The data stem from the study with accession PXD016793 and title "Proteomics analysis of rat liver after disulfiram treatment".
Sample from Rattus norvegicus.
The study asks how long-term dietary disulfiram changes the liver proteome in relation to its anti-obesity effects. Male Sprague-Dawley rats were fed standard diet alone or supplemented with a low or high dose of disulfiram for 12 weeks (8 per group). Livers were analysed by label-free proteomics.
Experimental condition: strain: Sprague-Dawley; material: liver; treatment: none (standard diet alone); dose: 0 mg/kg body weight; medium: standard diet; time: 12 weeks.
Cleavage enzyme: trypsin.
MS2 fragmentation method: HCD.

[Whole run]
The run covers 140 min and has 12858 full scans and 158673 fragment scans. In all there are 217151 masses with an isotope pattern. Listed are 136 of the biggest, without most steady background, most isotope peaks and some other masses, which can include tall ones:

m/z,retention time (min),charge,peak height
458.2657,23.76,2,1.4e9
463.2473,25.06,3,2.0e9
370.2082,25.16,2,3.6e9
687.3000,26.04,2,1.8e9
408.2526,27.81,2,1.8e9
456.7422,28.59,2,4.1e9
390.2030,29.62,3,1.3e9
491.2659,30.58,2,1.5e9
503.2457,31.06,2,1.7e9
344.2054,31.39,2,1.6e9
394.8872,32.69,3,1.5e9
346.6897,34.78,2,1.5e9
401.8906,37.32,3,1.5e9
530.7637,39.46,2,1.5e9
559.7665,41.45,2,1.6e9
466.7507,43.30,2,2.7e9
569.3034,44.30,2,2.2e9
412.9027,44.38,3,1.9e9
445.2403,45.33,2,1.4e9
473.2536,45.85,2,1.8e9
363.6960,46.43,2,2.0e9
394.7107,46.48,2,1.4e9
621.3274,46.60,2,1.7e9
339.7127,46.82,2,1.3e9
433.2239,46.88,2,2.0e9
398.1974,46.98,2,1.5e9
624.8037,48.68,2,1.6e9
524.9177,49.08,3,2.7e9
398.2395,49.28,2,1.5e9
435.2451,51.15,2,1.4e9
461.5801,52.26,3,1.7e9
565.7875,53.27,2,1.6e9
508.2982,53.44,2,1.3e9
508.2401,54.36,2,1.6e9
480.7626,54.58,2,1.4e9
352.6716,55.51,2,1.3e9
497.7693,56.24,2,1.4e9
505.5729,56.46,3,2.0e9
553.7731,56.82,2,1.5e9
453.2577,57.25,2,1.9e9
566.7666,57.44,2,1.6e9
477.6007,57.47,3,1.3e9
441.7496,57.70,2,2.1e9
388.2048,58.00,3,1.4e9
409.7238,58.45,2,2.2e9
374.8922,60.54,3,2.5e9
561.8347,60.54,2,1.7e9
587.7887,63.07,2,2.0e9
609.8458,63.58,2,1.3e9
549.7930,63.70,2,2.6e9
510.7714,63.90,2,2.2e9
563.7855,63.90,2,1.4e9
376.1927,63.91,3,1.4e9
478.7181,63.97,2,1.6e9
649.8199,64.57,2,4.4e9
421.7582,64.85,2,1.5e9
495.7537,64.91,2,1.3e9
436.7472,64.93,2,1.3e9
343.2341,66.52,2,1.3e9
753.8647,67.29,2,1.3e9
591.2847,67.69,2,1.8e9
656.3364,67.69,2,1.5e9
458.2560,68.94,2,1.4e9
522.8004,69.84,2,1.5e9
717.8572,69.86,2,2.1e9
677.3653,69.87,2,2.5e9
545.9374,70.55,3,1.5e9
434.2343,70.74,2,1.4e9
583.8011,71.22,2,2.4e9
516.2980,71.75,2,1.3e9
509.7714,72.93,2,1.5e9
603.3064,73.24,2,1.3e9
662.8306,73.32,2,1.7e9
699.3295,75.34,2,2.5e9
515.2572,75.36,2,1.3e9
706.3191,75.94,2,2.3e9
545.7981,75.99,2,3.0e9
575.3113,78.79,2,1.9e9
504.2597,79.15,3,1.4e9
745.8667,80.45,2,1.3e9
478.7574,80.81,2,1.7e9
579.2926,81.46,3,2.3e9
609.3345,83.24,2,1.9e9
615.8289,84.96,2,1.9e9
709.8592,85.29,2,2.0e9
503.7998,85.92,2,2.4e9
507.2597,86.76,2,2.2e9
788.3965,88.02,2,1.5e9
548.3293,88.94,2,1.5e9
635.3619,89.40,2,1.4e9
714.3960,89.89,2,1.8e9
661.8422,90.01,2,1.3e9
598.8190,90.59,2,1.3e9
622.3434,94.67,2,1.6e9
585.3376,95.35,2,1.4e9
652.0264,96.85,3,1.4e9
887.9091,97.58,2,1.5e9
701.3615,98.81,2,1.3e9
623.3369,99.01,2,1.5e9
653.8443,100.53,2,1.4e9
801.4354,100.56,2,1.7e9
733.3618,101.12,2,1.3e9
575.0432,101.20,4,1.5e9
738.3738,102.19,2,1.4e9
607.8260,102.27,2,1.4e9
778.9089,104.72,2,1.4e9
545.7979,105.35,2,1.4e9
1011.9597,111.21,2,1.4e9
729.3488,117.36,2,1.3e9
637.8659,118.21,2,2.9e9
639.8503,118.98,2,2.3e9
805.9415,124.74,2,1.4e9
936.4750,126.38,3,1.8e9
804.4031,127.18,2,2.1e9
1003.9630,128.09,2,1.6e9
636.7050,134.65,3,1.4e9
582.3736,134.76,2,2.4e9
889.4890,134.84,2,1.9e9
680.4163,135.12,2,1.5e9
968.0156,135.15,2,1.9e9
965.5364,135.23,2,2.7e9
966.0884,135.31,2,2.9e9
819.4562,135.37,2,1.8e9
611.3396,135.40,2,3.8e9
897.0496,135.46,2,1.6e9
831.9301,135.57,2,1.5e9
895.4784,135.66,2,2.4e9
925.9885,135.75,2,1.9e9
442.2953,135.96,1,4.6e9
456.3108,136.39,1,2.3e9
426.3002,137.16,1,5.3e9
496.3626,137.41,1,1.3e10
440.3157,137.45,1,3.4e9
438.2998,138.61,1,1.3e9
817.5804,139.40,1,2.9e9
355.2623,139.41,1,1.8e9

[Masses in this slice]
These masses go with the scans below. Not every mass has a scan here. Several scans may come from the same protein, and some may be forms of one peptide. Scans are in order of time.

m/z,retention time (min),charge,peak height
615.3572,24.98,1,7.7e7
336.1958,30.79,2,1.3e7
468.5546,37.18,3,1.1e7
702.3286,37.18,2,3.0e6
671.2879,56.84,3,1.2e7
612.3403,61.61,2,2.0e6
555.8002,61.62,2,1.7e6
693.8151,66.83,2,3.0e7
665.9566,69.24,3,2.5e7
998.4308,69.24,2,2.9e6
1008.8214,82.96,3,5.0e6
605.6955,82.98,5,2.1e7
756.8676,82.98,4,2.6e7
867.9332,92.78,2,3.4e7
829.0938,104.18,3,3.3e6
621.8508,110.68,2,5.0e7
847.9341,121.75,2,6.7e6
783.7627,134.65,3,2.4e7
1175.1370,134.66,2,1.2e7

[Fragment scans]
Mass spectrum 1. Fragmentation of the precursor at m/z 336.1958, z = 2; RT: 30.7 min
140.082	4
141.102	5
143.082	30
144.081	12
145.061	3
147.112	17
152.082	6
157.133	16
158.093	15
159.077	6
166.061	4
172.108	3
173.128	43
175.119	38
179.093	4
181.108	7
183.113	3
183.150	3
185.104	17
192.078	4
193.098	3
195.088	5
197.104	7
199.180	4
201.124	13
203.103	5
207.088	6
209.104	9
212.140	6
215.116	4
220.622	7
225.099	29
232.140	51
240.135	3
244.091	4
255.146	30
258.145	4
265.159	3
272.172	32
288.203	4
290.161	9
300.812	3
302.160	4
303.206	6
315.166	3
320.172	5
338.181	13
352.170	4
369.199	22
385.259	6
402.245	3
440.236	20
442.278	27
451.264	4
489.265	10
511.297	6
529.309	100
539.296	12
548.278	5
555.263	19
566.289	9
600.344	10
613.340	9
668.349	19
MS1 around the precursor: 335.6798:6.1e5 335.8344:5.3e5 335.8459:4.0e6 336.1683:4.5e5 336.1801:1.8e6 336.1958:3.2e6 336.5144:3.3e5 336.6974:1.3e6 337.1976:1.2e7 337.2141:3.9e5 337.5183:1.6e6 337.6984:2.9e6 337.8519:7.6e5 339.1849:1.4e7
Assigned peaks:
m/z 175.119: y_1
m/z 272.172: y_2
m/z 385.259: y_3
m/z 442.278: y_4
m/z 529.309: y_5
m/z 265.159: y_5(2+)
m/z 600.344: y_6
m/z 143.082: b_2
m/z 158.093: y_1-17
m/z 255.146: y_2-17
m/z 511.297: y_5-18
m/z 240.135: internal-SGL-18
m/z 258.145: internal-SGL
Matches: {"AASGLPR": "99%"}
Looks chimeric with: HSILDAHGR (3+), giving b_2 225.099, y_2 232.140, b_3 338.181, y_3 369.199, y_4 440.236, b_4 451.264, y_5 555.263, y_6 668.349

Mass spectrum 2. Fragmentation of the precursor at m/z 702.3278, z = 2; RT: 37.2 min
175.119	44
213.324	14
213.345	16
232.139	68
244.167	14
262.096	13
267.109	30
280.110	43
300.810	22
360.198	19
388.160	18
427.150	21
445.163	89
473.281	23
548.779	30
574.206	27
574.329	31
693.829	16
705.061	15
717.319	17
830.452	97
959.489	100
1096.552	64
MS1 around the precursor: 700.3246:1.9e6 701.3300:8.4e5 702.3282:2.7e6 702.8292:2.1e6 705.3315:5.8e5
Assigned peaks:
m/z 175.119: y_1
m/z 232.139: y_2
m/z 360.198: y_3
m/z 473.281: y_4
m/z 574.329: y_5
m/z 830.452: y_7
m/z 959.489: y_8
m/z 1096.552: y_9
m/z 548.779: y_9(2+)
m/z 445.163: b_3
m/z 574.206: b_4
m/z 427.150: b_3-18
m/z 280.110: a_2
m/z 267.109: internal-HE
Matches: {"C(cam)FHEQQTLQGR": "99%"}

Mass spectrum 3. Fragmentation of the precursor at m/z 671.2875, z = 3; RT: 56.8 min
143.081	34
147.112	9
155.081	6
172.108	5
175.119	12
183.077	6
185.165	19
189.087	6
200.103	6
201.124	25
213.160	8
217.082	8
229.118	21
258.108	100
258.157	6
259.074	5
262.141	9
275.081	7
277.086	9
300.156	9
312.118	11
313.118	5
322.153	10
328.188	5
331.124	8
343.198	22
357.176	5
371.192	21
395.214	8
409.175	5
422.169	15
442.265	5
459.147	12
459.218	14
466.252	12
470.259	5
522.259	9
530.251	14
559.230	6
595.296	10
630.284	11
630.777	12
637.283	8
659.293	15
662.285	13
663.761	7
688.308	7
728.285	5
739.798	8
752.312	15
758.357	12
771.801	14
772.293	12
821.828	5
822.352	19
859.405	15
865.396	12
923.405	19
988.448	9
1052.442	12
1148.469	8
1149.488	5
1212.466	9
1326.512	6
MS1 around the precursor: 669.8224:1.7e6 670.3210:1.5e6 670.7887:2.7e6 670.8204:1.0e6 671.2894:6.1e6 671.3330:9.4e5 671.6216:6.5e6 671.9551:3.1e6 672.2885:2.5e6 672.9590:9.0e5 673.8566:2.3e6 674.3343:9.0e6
Assigned peaks:
m/z 175.119: y_1
m/z 322.153: y_2
m/z 459.218: y_3
m/z 530.251: y_4
m/z 659.293: y_5
m/z 822.352: y_6
m/z 923.405: y_7
m/z 1052.442: y_8
m/z 1212.466: y_9
m/z 1326.512: y_10
m/z 663.761: y_10(2+)
m/z 728.285: y_11(2+)
m/z 771.801: y_12(2+)
m/z 143.081: b_2
m/z 258.108: b_3
m/z 371.192: b_4
m/z 470.259: b_5
m/z 258.157: y_2-64
m/z 395.214: y_3-64
m/z 466.252: y_4-64
m/z 595.296: y_5-64
m/z 758.357: y_6-64
m/z 859.405: y_7-64
m/z 988.448: y_8-64
m/z 739.798: y_12-64(2+)
m/z 343.198: a_4
m/z 442.265: a_5
m/z 185.165: internal-LV-28
m/z 189.087: internal-SE-28
m/z 201.124: internal-DL-28
m/z 213.160: internal-LV
m/z 217.082: internal-SE
m/z 229.118: internal-DL
m/z 275.081: internal-NC(cam)
m/z 300.156: internal-ADL
m/z 328.188: internal-DLV
m/z 331.124: internal-SEN
Matches: {"AADLVSENC(cam)ETYEAHM(ox)R": "99%"}
Looks chimeric with: QAEM(ox)LDDLM(ox)DK (2+), giving y_1 147.112, b_2 200.103, y_2 262.141, y_3 409.175, y_4 522.259, y_5 637.283, y_6 752.312, y_7 865.396

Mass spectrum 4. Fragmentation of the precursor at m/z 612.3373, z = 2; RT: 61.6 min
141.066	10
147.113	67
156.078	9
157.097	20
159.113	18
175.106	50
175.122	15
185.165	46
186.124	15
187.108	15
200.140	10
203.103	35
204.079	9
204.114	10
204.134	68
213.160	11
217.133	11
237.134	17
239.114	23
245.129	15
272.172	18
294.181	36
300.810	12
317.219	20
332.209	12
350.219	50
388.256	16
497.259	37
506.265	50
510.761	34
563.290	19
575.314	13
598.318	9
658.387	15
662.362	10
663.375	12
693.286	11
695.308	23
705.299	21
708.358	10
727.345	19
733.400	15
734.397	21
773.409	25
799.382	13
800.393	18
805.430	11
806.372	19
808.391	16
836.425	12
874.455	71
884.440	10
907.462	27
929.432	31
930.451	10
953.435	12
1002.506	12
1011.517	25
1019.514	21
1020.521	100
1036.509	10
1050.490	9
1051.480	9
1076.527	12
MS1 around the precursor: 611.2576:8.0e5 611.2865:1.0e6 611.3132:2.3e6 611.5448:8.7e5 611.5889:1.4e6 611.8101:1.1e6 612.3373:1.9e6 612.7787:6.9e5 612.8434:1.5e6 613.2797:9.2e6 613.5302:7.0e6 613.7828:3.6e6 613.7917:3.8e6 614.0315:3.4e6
Assigned peaks:
m/z 147.113: y_1
m/z 204.134: y_2
m/z 317.219: y_3
m/z 388.256: y_4
m/z 294.181: y_6(2+)
m/z 658.387: y_7
m/z 773.409: y_8
m/z 874.455: y_9
m/z 1011.517: y_10
m/z 506.265: y_10(2+)
m/z 213.160: b_2
m/z 350.219: b_3
m/z 708.358: b_7
m/z 836.425: b_8
m/z 907.462: b_9
m/z 186.124: y_2-18
m/z 187.108: y_2-17
m/z 497.259: y_10-18(2+)
m/z 332.209: b_3-18
m/z 185.165: a_2
m/z 237.134: internal-VH
m/z 239.114: internal-HT
Matches: {"LVHTDAAQALGK": "90%"}

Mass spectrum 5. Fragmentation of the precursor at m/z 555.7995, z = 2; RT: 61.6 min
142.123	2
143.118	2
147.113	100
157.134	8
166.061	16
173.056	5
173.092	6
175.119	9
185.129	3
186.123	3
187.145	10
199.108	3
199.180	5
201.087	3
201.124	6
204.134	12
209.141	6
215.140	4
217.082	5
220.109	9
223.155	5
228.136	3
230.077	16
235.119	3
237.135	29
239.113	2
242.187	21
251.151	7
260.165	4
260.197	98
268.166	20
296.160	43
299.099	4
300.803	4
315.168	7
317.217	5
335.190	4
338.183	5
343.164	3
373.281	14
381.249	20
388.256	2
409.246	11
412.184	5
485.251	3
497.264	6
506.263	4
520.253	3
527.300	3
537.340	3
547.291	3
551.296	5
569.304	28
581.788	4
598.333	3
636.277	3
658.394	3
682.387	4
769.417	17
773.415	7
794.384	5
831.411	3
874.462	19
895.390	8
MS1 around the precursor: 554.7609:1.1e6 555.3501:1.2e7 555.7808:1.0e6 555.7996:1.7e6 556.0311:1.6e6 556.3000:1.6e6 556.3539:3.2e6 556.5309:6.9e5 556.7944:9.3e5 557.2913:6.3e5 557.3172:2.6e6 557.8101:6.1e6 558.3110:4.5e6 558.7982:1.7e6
Relative to scan 4, the neutral mass is about 113.08 Da lighter. The two peak together, so the shorter may have broken off the longer in the ion source. Recurring here: that scan's y_1, y_2, y_3, y_4, y_7, y_8, y_9 and y_10(2+). Shifted by that mass: scan 4's b_9 to 794.384 (b_8 here).
Assigned peaks:
m/z 147.113: y_1
m/z 204.134: y_2
m/z 317.217: y_3
m/z 388.256: y_4
m/z 658.394: y_7
m/z 773.415: y_8
m/z 874.462: y_9
m/z 506.263: y_10(2+)
m/z 237.135: b_2
m/z 338.183: b_3
m/z 794.384: b_8
m/z 186.123: y_2-18
m/z 497.264: y_10-18(2+)
m/z 209.141: a_2
m/z 547.291: precursor-17(2+)
Matches: {"VHTDAAQALGK": "99%"}

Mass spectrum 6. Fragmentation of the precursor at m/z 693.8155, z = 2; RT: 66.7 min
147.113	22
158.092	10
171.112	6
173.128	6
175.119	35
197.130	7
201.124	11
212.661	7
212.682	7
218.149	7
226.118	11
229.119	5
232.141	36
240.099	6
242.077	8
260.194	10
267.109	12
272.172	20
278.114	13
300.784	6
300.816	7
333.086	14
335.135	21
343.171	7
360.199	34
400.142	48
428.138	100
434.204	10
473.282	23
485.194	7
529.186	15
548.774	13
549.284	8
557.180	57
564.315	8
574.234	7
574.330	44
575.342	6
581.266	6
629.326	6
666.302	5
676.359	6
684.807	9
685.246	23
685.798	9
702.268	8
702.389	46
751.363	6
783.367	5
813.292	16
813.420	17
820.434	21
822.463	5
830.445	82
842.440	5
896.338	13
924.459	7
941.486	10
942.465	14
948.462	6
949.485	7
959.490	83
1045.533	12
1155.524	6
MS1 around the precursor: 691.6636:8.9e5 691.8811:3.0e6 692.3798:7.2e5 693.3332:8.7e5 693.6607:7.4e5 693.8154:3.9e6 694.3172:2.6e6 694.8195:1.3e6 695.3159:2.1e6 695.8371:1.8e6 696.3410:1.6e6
Relative to scan 2, the neutral mass is about 17.02 Da lighter. Shared peaks include that scan's y_1, y_2, y_3, y_4, y_5, y_7, y_8 and y_9(2+). Shifted by that mass: scan 2's b_3 to 428.138, b_4 to 557.180.
Assigned peaks:
m/z 175.119: y_1
m/z 232.141: y_2
m/z 360.199: y_3
m/z 473.282: y_4
m/z 574.330: y_5
m/z 702.389: y_6
m/z 830.445: y_7
m/z 959.490: y_8
m/z 548.774: y_9(2+)
m/z 428.138: b_3
m/z 557.180: b_4
m/z 685.246: b_5
m/z 813.292: b_6
m/z 158.092: y_1-17
m/z 343.171: y_3-17
m/z 813.420: y_7-17
m/z 941.486: y_8-18
m/z 942.465: y_8-17
m/z 896.338: b_7-18
m/z 400.142: a_3
m/z 529.186: a_4
m/z 684.807: precursor-18(2+)
m/z 267.109: internal-HE
Matches: {"C(pyrocam)FHEQQTLQGR": "75%", "another sequence or form": "25%"}

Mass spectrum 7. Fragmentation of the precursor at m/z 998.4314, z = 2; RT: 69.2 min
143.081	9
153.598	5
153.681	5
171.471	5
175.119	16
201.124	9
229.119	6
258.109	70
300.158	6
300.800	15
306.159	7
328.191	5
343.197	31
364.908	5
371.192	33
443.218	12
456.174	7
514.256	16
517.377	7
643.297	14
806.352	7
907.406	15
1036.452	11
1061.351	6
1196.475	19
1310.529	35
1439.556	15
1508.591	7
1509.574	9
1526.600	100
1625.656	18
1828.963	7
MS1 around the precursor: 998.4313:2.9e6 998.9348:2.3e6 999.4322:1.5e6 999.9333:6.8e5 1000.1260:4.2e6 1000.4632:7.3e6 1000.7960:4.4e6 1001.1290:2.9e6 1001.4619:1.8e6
Relative to scan 3, this peptide measures about 15.99 Da lighter. Shared peaks include scan 3's b_2, b_3, b_4 and y_1. Moved by the same mass: scan 3's y_2 to 306.159, y_3 to 443.218, y_4 to 514.256, y_5 to 643.297, y_6 to 806.352.
Assigned peaks:
m/z 175.119: y_1
m/z 306.159: y_2
m/z 443.218: y_3
m/z 514.256: y_4
m/z 643.297: y_5
m/z 806.352: y_6
m/z 907.406: y_7
m/z 1036.452: y_8
m/z 1196.475: y_9
m/z 1310.529: y_10
m/z 1439.556: y_11
m/z 1526.600: y_12
m/z 1625.656: y_13
m/z 143.081: b_2
m/z 258.109: b_3
m/z 371.192: b_4
m/z 1508.591: y_12-18
m/z 1509.574: y_12-17
m/z 343.197: a_4
m/z 201.124: internal-DL-28
m/z 229.119: internal-DL
Matches: {"AADLVSENC(cam)ETYEAHMR": "99%"}

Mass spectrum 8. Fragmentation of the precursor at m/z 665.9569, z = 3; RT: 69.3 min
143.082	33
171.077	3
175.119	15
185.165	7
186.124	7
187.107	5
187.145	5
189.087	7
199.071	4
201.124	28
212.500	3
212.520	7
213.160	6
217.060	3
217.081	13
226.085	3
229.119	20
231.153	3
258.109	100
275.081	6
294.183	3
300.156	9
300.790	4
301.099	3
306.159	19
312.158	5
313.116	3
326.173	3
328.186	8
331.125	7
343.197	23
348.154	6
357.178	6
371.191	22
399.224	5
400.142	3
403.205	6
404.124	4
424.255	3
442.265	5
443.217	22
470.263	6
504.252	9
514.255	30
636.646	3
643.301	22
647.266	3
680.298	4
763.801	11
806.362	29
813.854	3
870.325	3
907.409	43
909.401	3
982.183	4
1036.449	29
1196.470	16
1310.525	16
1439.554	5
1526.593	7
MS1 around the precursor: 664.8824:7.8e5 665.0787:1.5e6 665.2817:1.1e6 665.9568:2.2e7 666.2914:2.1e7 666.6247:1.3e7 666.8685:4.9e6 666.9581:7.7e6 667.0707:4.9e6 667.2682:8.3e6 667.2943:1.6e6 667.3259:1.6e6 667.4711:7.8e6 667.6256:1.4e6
Same neutral mass as scan 7, in a different charge state and at about the same time. Shared peaks include scan 7's y_5, y_6, y_7, y_8, y_9, y_10, y_11 and y_12.
Assigned peaks:
m/z 175.119: y_1
m/z 306.159: y_2
m/z 443.217: y_3
m/z 514.255: y_4
m/z 643.301: y_5
m/z 806.362: y_6
m/z 907.409: y_7
m/z 1036.449: y_8
m/z 1196.470: y_9
m/z 1310.525: y_10
m/z 1439.554: y_11
m/z 1526.593: y_12
m/z 763.801: y_12(2+)
m/z 143.082: b_2
m/z 258.109: b_3
m/z 371.191: b_4
m/z 470.263: b_5
m/z 343.197: a_4
m/z 442.265: a_5
m/z 185.165: internal-LV-28
m/z 187.107: internal-VS
m/z 189.087: internal-SE-28
m/z 199.071: internal-SE-18
m/z 201.124: internal-DL-28
m/z 213.160: internal-LV
m/z 217.081: internal-SE
m/z 229.119: internal-DL
m/z 275.081: internal-NC(cam)
m/z 300.156: internal-ADL
m/z 313.116: internal-SEN-18
m/z 328.186: internal-DLV
m/z 331.125: internal-SEN
m/z 399.224: internal-ADLV
m/z 404.124: internal-ENC(cam)
Matches: {"AADLVSENC(cam)ETYEAHMR": "99%"}

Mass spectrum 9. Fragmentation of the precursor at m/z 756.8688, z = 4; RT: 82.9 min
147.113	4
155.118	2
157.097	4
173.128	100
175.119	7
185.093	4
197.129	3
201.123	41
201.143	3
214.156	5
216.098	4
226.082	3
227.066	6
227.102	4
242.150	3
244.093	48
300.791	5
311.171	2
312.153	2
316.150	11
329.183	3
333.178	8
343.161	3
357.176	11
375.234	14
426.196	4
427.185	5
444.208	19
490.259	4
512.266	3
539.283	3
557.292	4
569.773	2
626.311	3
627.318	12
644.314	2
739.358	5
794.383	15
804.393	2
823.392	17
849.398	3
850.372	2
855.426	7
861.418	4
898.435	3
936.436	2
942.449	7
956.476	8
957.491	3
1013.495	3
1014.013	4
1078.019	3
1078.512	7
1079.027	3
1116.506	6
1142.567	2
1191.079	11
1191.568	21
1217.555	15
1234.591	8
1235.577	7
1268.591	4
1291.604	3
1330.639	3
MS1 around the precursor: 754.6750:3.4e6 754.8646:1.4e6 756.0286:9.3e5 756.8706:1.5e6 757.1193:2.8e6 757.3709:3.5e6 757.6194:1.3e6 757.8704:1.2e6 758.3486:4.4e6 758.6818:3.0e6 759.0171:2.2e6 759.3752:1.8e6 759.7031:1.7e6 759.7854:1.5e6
Assigned peaks:
m/z 175.119: y_1
m/z 375.234: y_3
m/z 490.259: y_4
m/z 627.318: y_5
m/z 855.426: y_7
m/z 956.476: y_8
m/z 1116.506: y_9
m/z 1217.555: y_10
m/z 1330.639: y_11
m/z 739.358: y_12(2+)
m/z 1013.495: y_17(2+)
m/z 1078.019: y_18(2+)
m/z 1191.079: y_20(2+)
m/z 794.383: y_20(3+)
m/z 1234.591: y_21(2+)
m/z 823.392: y_21(3+)
m/z 201.123: b_2
m/z 316.150: b_3
m/z 444.208: b_4
m/z 557.292: b_5
m/z 426.196: b_4-18
m/z 427.185: b_4-17
m/z 539.283: b_5-18
m/z 626.311: b_6-18
m/z 173.128: a_2
m/z 157.097: internal-SP-28
m/z 185.093: internal-SP
m/z 214.156: internal-QI-28
m/z 216.098: internal-DQ-28
m/z 227.102: internal-PE
m/z 242.150: internal-QI
m/z 244.093: internal-DQ
m/z 311.171: internal-QIS-18
m/z 329.183: internal-QIS
m/z 343.161: internal-VDQ
m/z 357.176: internal-DQI
m/z 1078.512: y_18(2+) 13C
Matches: {"TVDQISPEEGTRPHFITC(cam)TVEHDSIR": "99%"}

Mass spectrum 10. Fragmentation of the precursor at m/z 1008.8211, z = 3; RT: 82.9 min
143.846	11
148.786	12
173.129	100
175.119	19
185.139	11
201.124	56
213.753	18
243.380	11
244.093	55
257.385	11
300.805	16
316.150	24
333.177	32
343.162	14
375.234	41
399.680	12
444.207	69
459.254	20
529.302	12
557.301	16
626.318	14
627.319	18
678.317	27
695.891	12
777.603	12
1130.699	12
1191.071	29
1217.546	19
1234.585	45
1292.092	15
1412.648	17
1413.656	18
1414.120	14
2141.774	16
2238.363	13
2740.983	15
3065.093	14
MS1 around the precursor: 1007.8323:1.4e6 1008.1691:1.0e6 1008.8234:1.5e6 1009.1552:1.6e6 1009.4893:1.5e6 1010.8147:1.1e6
The same neutral mass as scan 9, at another charge and at about the same time. Shared peaks include scan 9's b_4, b_5, y_1, y_3, y_5, y_10, y_20(2+) and y_21(2+).
Assigned peaks:
m/z 175.119: y_1
m/z 375.234: y_3
m/z 627.319: y_5
m/z 1217.546: y_10
m/z 1191.071: y_20(2+)
m/z 1234.585: y_21(2+)
m/z 1412.648: y_24(2+)
m/z 201.124: b_2
m/z 316.150: b_3
m/z 444.207: b_4
m/z 557.301: b_5
m/z 626.318: b_6-18
m/z 173.129: a_2
m/z 244.093: internal-DQ
m/z 343.162: internal-VDQ
Matches: {"TVDQISPEEGTRPHFITC(cam)TVEHDSIR": "90%"}

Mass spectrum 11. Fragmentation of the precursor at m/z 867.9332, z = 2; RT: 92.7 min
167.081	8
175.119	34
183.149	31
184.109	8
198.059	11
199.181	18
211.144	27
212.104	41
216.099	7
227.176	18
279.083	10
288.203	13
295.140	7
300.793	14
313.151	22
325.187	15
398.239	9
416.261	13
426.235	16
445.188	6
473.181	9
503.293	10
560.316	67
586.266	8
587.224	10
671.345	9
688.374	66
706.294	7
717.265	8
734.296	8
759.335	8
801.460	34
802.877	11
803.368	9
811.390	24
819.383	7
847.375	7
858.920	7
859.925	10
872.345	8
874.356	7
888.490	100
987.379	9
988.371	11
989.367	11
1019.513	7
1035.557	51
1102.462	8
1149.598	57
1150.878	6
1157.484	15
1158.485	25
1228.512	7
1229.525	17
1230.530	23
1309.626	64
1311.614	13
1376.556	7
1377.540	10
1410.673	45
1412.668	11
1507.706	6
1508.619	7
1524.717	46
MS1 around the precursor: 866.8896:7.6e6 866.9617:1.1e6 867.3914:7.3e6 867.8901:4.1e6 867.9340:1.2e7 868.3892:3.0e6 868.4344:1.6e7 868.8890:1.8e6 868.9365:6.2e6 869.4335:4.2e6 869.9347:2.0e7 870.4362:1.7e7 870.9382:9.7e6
Assigned peaks:
m/z 175.119: y_1
m/z 288.203: y_2
m/z 416.261: y_3
m/z 503.293: y_4
m/z 560.316: y_5
m/z 688.374: y_6
m/z 801.460: y_7
m/z 888.490: y_8
m/z 1035.557: y_9
m/z 1149.598: y_10
m/z 1309.626: y_11
m/z 1410.673: y_12
m/z 1524.717: y_13
m/z 811.390: y_14(2+)
m/z 211.144: b_2
m/z 325.187: b_3
m/z 426.235: b_4
m/z 586.266: b_5
m/z 847.375: b_7
m/z 671.345: y_6-17
m/z 1507.706: y_13-17
m/z 802.877: y_14-17(2+)
m/z 183.149: a_2
m/z 398.239: a_4
m/z 819.383: a_7
m/z 858.920: precursor-18(2+)
m/z 184.109: internal-PN-28
m/z 212.104: internal-PN
m/z 216.099: internal-NT
m/z 295.140: internal-PNT-18
m/z 313.151: internal-PNT
m/z 473.181: internal-PNTC(cam)
m/z 587.224: internal-PNTC(cam)N
m/z 734.296: internal-PNTC(cam)NF
Matches: {"LPNTC(cam)NFSIQGSQLR": "99%"}

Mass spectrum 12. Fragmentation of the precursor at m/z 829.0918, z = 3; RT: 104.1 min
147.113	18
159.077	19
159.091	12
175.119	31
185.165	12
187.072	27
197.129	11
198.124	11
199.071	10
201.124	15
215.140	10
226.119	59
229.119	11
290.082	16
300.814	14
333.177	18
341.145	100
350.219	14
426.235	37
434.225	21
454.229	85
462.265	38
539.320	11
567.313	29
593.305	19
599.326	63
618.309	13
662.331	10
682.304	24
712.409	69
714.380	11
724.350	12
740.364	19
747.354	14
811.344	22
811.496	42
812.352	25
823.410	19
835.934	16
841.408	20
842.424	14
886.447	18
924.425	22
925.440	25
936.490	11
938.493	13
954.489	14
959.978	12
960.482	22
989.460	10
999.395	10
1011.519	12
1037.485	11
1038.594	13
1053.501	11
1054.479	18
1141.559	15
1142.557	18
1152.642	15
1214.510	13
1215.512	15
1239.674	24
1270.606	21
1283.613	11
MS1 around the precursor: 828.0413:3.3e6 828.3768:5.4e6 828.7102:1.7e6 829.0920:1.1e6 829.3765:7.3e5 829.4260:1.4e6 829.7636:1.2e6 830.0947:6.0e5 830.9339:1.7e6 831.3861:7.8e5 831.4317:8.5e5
Assigned peaks:
m/z 175.119: y_1
m/z 462.265: y_4
m/z 599.326: y_5
m/z 712.409: y_6
m/z 1038.594: y_9
m/z 1152.642: y_10
m/z 1239.674: y_11
m/z 835.934: y_16(2+)
m/z 886.447: y_17(2+)
m/z 959.978: y_18(2+)
m/z 226.119: b_2
m/z 341.145: b_3
m/z 454.229: b_4
m/z 567.313: b_5
m/z 714.380: b_6
m/z 198.124: a_2
m/z 426.235: a_4
m/z 539.320: a_5
m/z 823.410: precursor-17(3+)
m/z 159.077: internal-GT
m/z 201.124: internal-TV
m/z 229.119: internal-DI
m/z 350.219: internal-VIH
m/z 960.482: y_18(2+) 13C
Matches: {"PQDIIFTSGGTESNNLVIHSTVR": "99%"}

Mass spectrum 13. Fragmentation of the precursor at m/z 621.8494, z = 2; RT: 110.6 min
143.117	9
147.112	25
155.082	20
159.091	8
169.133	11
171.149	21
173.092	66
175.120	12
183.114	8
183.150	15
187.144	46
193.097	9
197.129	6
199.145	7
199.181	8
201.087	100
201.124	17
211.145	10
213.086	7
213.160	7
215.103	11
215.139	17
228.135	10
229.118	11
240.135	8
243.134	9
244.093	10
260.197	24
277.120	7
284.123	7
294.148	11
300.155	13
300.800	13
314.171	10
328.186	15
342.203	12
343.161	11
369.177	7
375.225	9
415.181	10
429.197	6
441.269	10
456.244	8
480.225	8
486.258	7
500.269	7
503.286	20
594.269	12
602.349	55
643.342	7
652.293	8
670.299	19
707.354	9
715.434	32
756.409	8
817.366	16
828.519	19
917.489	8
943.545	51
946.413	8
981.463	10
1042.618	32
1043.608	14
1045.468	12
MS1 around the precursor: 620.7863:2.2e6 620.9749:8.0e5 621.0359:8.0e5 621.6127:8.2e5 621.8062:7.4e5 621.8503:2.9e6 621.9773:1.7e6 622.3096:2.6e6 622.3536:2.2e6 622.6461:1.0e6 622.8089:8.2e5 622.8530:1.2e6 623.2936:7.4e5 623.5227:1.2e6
Assigned peaks:
m/z 147.112: y_1
m/z 260.197: y_2
m/z 375.225: y_3
m/z 503.286: y_4
m/z 602.349: y_5
m/z 715.434: y_6
m/z 828.519: y_7
m/z 943.545: y_8
m/z 1042.618: y_9
m/z 201.087: b_2
m/z 300.155: b_3
m/z 415.181: b_4
m/z 486.258: y_4-17
m/z 173.092: a_2
m/z 201.124: internal-EV-28
m/z 213.160: internal-IV
m/z 215.103: internal-VD
m/z 228.135: internal-VQ
m/z 229.118: internal-EV
m/z 244.093: internal-QD
m/z 328.186: internal-VDL
m/z 342.203: internal-DLI
m/z 343.161: internal-VQD
m/z 441.269: internal-VDLI
m/z 456.244: internal-IVQD
Matches: {"AEVDLIVQDLK": "99%"}

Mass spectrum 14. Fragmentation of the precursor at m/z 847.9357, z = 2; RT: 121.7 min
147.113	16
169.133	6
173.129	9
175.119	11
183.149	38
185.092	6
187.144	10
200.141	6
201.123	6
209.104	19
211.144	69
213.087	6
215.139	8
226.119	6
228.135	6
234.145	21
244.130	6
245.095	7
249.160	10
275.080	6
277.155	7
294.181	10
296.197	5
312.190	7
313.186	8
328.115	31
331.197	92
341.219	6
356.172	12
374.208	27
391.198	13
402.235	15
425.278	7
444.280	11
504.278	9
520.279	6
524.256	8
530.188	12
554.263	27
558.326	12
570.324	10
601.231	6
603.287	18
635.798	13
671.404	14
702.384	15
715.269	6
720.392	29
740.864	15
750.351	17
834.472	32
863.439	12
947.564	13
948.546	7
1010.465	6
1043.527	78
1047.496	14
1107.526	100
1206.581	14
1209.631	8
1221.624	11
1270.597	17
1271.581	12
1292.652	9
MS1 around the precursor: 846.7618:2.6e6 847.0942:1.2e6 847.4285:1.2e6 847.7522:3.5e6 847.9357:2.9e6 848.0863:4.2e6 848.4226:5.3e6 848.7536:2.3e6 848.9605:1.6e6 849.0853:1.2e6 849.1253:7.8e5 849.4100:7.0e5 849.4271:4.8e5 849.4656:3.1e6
Assigned peaks:
m/z 175.119: y_1
m/z 603.287: y_6
m/z 750.351: y_7
m/z 863.439: y_8
m/z 1010.465: y_9
m/z 1107.526: y_10
m/z 554.263: y_10(2+)
m/z 1270.597: y_11
m/z 635.798: y_11(2+)
m/z 740.864: y_13(2+)
m/z 215.139: b_2
m/z 312.190: b_3
m/z 425.278: b_4
m/z 1043.527: y_10-64
m/z 294.181: b_3-18
m/z 570.324: b_5-18
m/z 187.144: a_2
m/z 374.208: internal-PLY
Matches: {"LTPLYPM(ox)LFGGGQER": "99%"}
Looks chimeric with: YDKLTVPDDMAANC(cam)IYLNIPSK (3+), giving y_1 147.113, y_2 234.145, y_3 331.197, y_4 444.280, b_4 520.279, y_5 558.326, b_6 720.392, y_7 834.472, b_9 1047.496, y_10 1221.624

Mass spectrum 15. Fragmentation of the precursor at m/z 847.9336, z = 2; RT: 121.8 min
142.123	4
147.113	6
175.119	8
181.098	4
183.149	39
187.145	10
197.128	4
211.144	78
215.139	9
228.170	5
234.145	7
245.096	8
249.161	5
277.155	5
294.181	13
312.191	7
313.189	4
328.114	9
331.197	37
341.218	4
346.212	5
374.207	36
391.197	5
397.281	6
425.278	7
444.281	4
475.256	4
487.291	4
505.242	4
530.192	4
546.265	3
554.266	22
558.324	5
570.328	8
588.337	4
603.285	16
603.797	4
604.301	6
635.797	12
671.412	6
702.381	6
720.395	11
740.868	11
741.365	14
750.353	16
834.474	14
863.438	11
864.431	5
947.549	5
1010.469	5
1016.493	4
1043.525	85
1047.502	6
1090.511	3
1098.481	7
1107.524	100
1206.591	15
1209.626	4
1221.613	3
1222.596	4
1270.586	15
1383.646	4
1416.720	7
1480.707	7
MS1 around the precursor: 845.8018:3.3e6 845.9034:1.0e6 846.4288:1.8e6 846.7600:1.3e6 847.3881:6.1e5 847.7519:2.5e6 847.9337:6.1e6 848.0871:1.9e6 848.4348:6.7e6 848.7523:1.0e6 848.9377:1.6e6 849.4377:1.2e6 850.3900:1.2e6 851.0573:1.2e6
Same precursor as scan 14 and at about the same time. Shared peaks include that scan's y_7, y_8, y_9, y_10, y_10(2+), y_11, y_11(2+) and y_13(2+).
Assigned peaks:
m/z 175.119: y_1
m/z 546.265: y_5
m/z 603.285: y_6
m/z 750.353: y_7
m/z 863.438: y_8
m/z 1010.469: y_9
m/z 1107.524: y_10
m/z 554.266: y_10(2+)
m/z 1270.586: y_11
m/z 635.797: y_11(2+)
m/z 1480.707: y_13
m/z 740.868: y_13(2+)
m/z 215.139: b_2
m/z 312.191: b_3
m/z 425.278: b_4
m/z 588.337: b_5
m/z 1043.525: y_10-64
m/z 1090.511: y_10-17
m/z 1206.591: y_11-64
m/z 603.797: y_11-64(2+)
m/z 1416.720: y_13-64
m/z 197.128: b_2-18
m/z 294.181: b_3-18
m/z 570.328: b_5-18
m/z 187.145: a_2
m/z 397.281: a_4
m/z 374.207: internal-PLY
m/z 475.256: internal-TPLY
m/z 604.301: y_11-64(2+) 13C
m/z 741.365: y_13(2+) 13C
Matches: {"LTPLYPM(ox)LFGGGQER": "99%"}
Looks chimeric with: YDKLTVPDDMAANC(cam)IYLNIPSK (3+), giving y_1 147.113, y_2 234.145, y_3 331.197, y_4 444.281, y_5 558.324, y_6 671.412, b_6 720.395, y_7 834.474, y_8 947.549, b_9 1047.502

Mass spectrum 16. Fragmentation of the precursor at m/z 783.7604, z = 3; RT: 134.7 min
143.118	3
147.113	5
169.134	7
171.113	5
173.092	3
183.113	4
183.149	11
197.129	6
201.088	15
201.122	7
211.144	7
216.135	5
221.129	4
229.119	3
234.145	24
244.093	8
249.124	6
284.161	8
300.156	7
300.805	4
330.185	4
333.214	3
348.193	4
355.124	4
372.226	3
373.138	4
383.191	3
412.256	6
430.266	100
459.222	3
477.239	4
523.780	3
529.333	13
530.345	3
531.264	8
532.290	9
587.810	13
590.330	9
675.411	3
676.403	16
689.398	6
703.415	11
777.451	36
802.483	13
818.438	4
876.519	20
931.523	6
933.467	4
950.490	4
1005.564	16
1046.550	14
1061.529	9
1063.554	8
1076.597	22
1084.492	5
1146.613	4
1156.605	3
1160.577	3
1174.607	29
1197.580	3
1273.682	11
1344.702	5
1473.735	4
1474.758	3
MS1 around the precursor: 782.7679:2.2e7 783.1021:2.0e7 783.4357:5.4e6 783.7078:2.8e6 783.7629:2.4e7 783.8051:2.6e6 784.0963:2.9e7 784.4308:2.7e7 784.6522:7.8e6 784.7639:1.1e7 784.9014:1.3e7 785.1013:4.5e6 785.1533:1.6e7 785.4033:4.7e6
Assigned peaks:
m/z 147.113: y_1
m/z 234.145: y_2
m/z 333.214: y_3
m/z 430.266: y_4
m/z 529.333: y_5
m/z 676.403: y_6
m/z 777.451: y_7
m/z 876.519: y_8
m/z 1005.564: y_9
m/z 1076.597: y_10
m/z 211.144: b_2
m/z 590.330: b_5
m/z 703.415: b_6
m/z 802.483: b_7
m/z 931.523: b_8
m/z 1046.550: b_9
m/z 523.780: b_9(2+)
m/z 1174.607: b_10
m/z 587.810: b_10(2+)
m/z 1273.682: b_11
m/z 216.135: y_2-18
m/z 412.256: y_4-18
m/z 1156.605: b_10-18
m/z 183.149: a_2
m/z 1146.613: a_10
m/z 143.118: internal-VA-28
m/z 169.134: internal-VP-28
m/z 171.113: internal-VA
m/z 173.092: internal-AE-28
m/z 183.113: internal-VT-18
m/z 197.129: internal-VP
m/z 201.088: internal-AE
m/z 201.122: internal-VT
m/z 221.129: internal-TF-28
m/z 229.119: internal-VE
m/z 244.093: internal-DQ
m/z 249.124: internal-TF
m/z 284.161: internal-PVS
m/z 300.156: internal-VAE
m/z 348.193: internal-VTF
m/z 355.124: internal-EDQ-18
m/z 373.138: internal-EDQ
m/z 689.398: internal-PLEHLV
Matches: {"LPLEHLVEDQVAEVTFVPVSK": "99%"}

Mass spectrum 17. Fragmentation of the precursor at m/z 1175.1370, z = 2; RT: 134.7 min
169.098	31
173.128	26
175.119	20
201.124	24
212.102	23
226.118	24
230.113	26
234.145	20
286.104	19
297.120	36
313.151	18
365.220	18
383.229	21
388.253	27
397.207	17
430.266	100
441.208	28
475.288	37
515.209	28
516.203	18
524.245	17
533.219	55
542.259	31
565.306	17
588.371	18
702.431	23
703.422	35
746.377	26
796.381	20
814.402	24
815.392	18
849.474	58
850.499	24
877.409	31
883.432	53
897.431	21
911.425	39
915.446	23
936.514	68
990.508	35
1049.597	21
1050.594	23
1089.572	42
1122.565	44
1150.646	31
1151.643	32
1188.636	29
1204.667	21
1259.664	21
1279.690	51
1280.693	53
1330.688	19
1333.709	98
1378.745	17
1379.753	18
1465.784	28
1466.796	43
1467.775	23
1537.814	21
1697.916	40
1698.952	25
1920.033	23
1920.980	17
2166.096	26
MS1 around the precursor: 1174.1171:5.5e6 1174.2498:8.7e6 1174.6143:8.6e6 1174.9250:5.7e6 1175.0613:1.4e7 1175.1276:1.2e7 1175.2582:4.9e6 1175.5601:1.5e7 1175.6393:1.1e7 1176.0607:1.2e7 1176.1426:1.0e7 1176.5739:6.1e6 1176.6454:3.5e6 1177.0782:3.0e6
Same neutral mass as scan 16, in a different charge state and at about the same time. The peaks in common include scan 16's b_6, y_2 and y_4.
Assigned peaks:
m/z 234.145: y_2
m/z 430.266: y_4
m/z 703.422: b_6
m/z 1920.033: b_17
Matches: {"LPLEHLVEDQVAEVTFVPVSK": "60%", "another sequence or form": "40%"}

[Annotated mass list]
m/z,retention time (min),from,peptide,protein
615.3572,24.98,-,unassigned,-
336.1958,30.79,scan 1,AASGLPR,Scly
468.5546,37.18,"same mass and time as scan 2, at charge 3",C(cam)FHEQQTLQGR,Scly
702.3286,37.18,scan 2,C(cam)FHEQQTLQGR,Scly
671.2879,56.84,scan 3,AADLVSENC(cam)ETYEAHM(ox)R,Scly
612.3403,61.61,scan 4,LVHTDAAQALGK,Scly
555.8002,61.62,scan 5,VHTDAAQALGK,Scly
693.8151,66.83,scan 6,C(pyrocam)FHEQQTLQGR (uncertain),"Scly, if the peptide is right"
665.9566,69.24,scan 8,AADLVSENC(cam)ETYEAHMR,Scly
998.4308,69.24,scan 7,AADLVSENC(cam)ETYEAHMR,Scly
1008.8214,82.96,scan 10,TVDQISPEEGTRPHFITC(cam)TVEHDSIR,Scly
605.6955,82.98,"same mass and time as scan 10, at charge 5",TVDQISPEEGTRPHFITC(cam)TVEHDSIR,Scly
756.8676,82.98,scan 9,TVDQISPEEGTRPHFITC(cam)TVEHDSIR,Scly
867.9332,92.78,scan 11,LPNTC(cam)NFSIQGSQLR,Scly
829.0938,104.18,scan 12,PQDIIFTSGGTESNNLVIHSTVR,Scly
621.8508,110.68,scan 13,AEVDLIVQDLK,Scly
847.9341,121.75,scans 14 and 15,LTPLYPM(ox)LFGGGQER,Scly
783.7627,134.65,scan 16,LPLEHLVEDQVAEVTFVPVSK,Scly
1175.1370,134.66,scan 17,LPLEHLVEDQVAEVTFVPVSK (uncertain),"Scly, if the peptide is right"

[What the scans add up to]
- Scans 1, 2, 3, 4, 5, 7, 8, 9, 10, 11, 12, 13, 14, 15 and 16: 11 peptides of Selenocysteine lyase (Scly, Q68FT9). These scans cover residues 78-158, 209-215, 217-228, 264-278, 296-312, 342-356 and 412-422 of its 432 residues. Scans 6 and 17 may belong here too.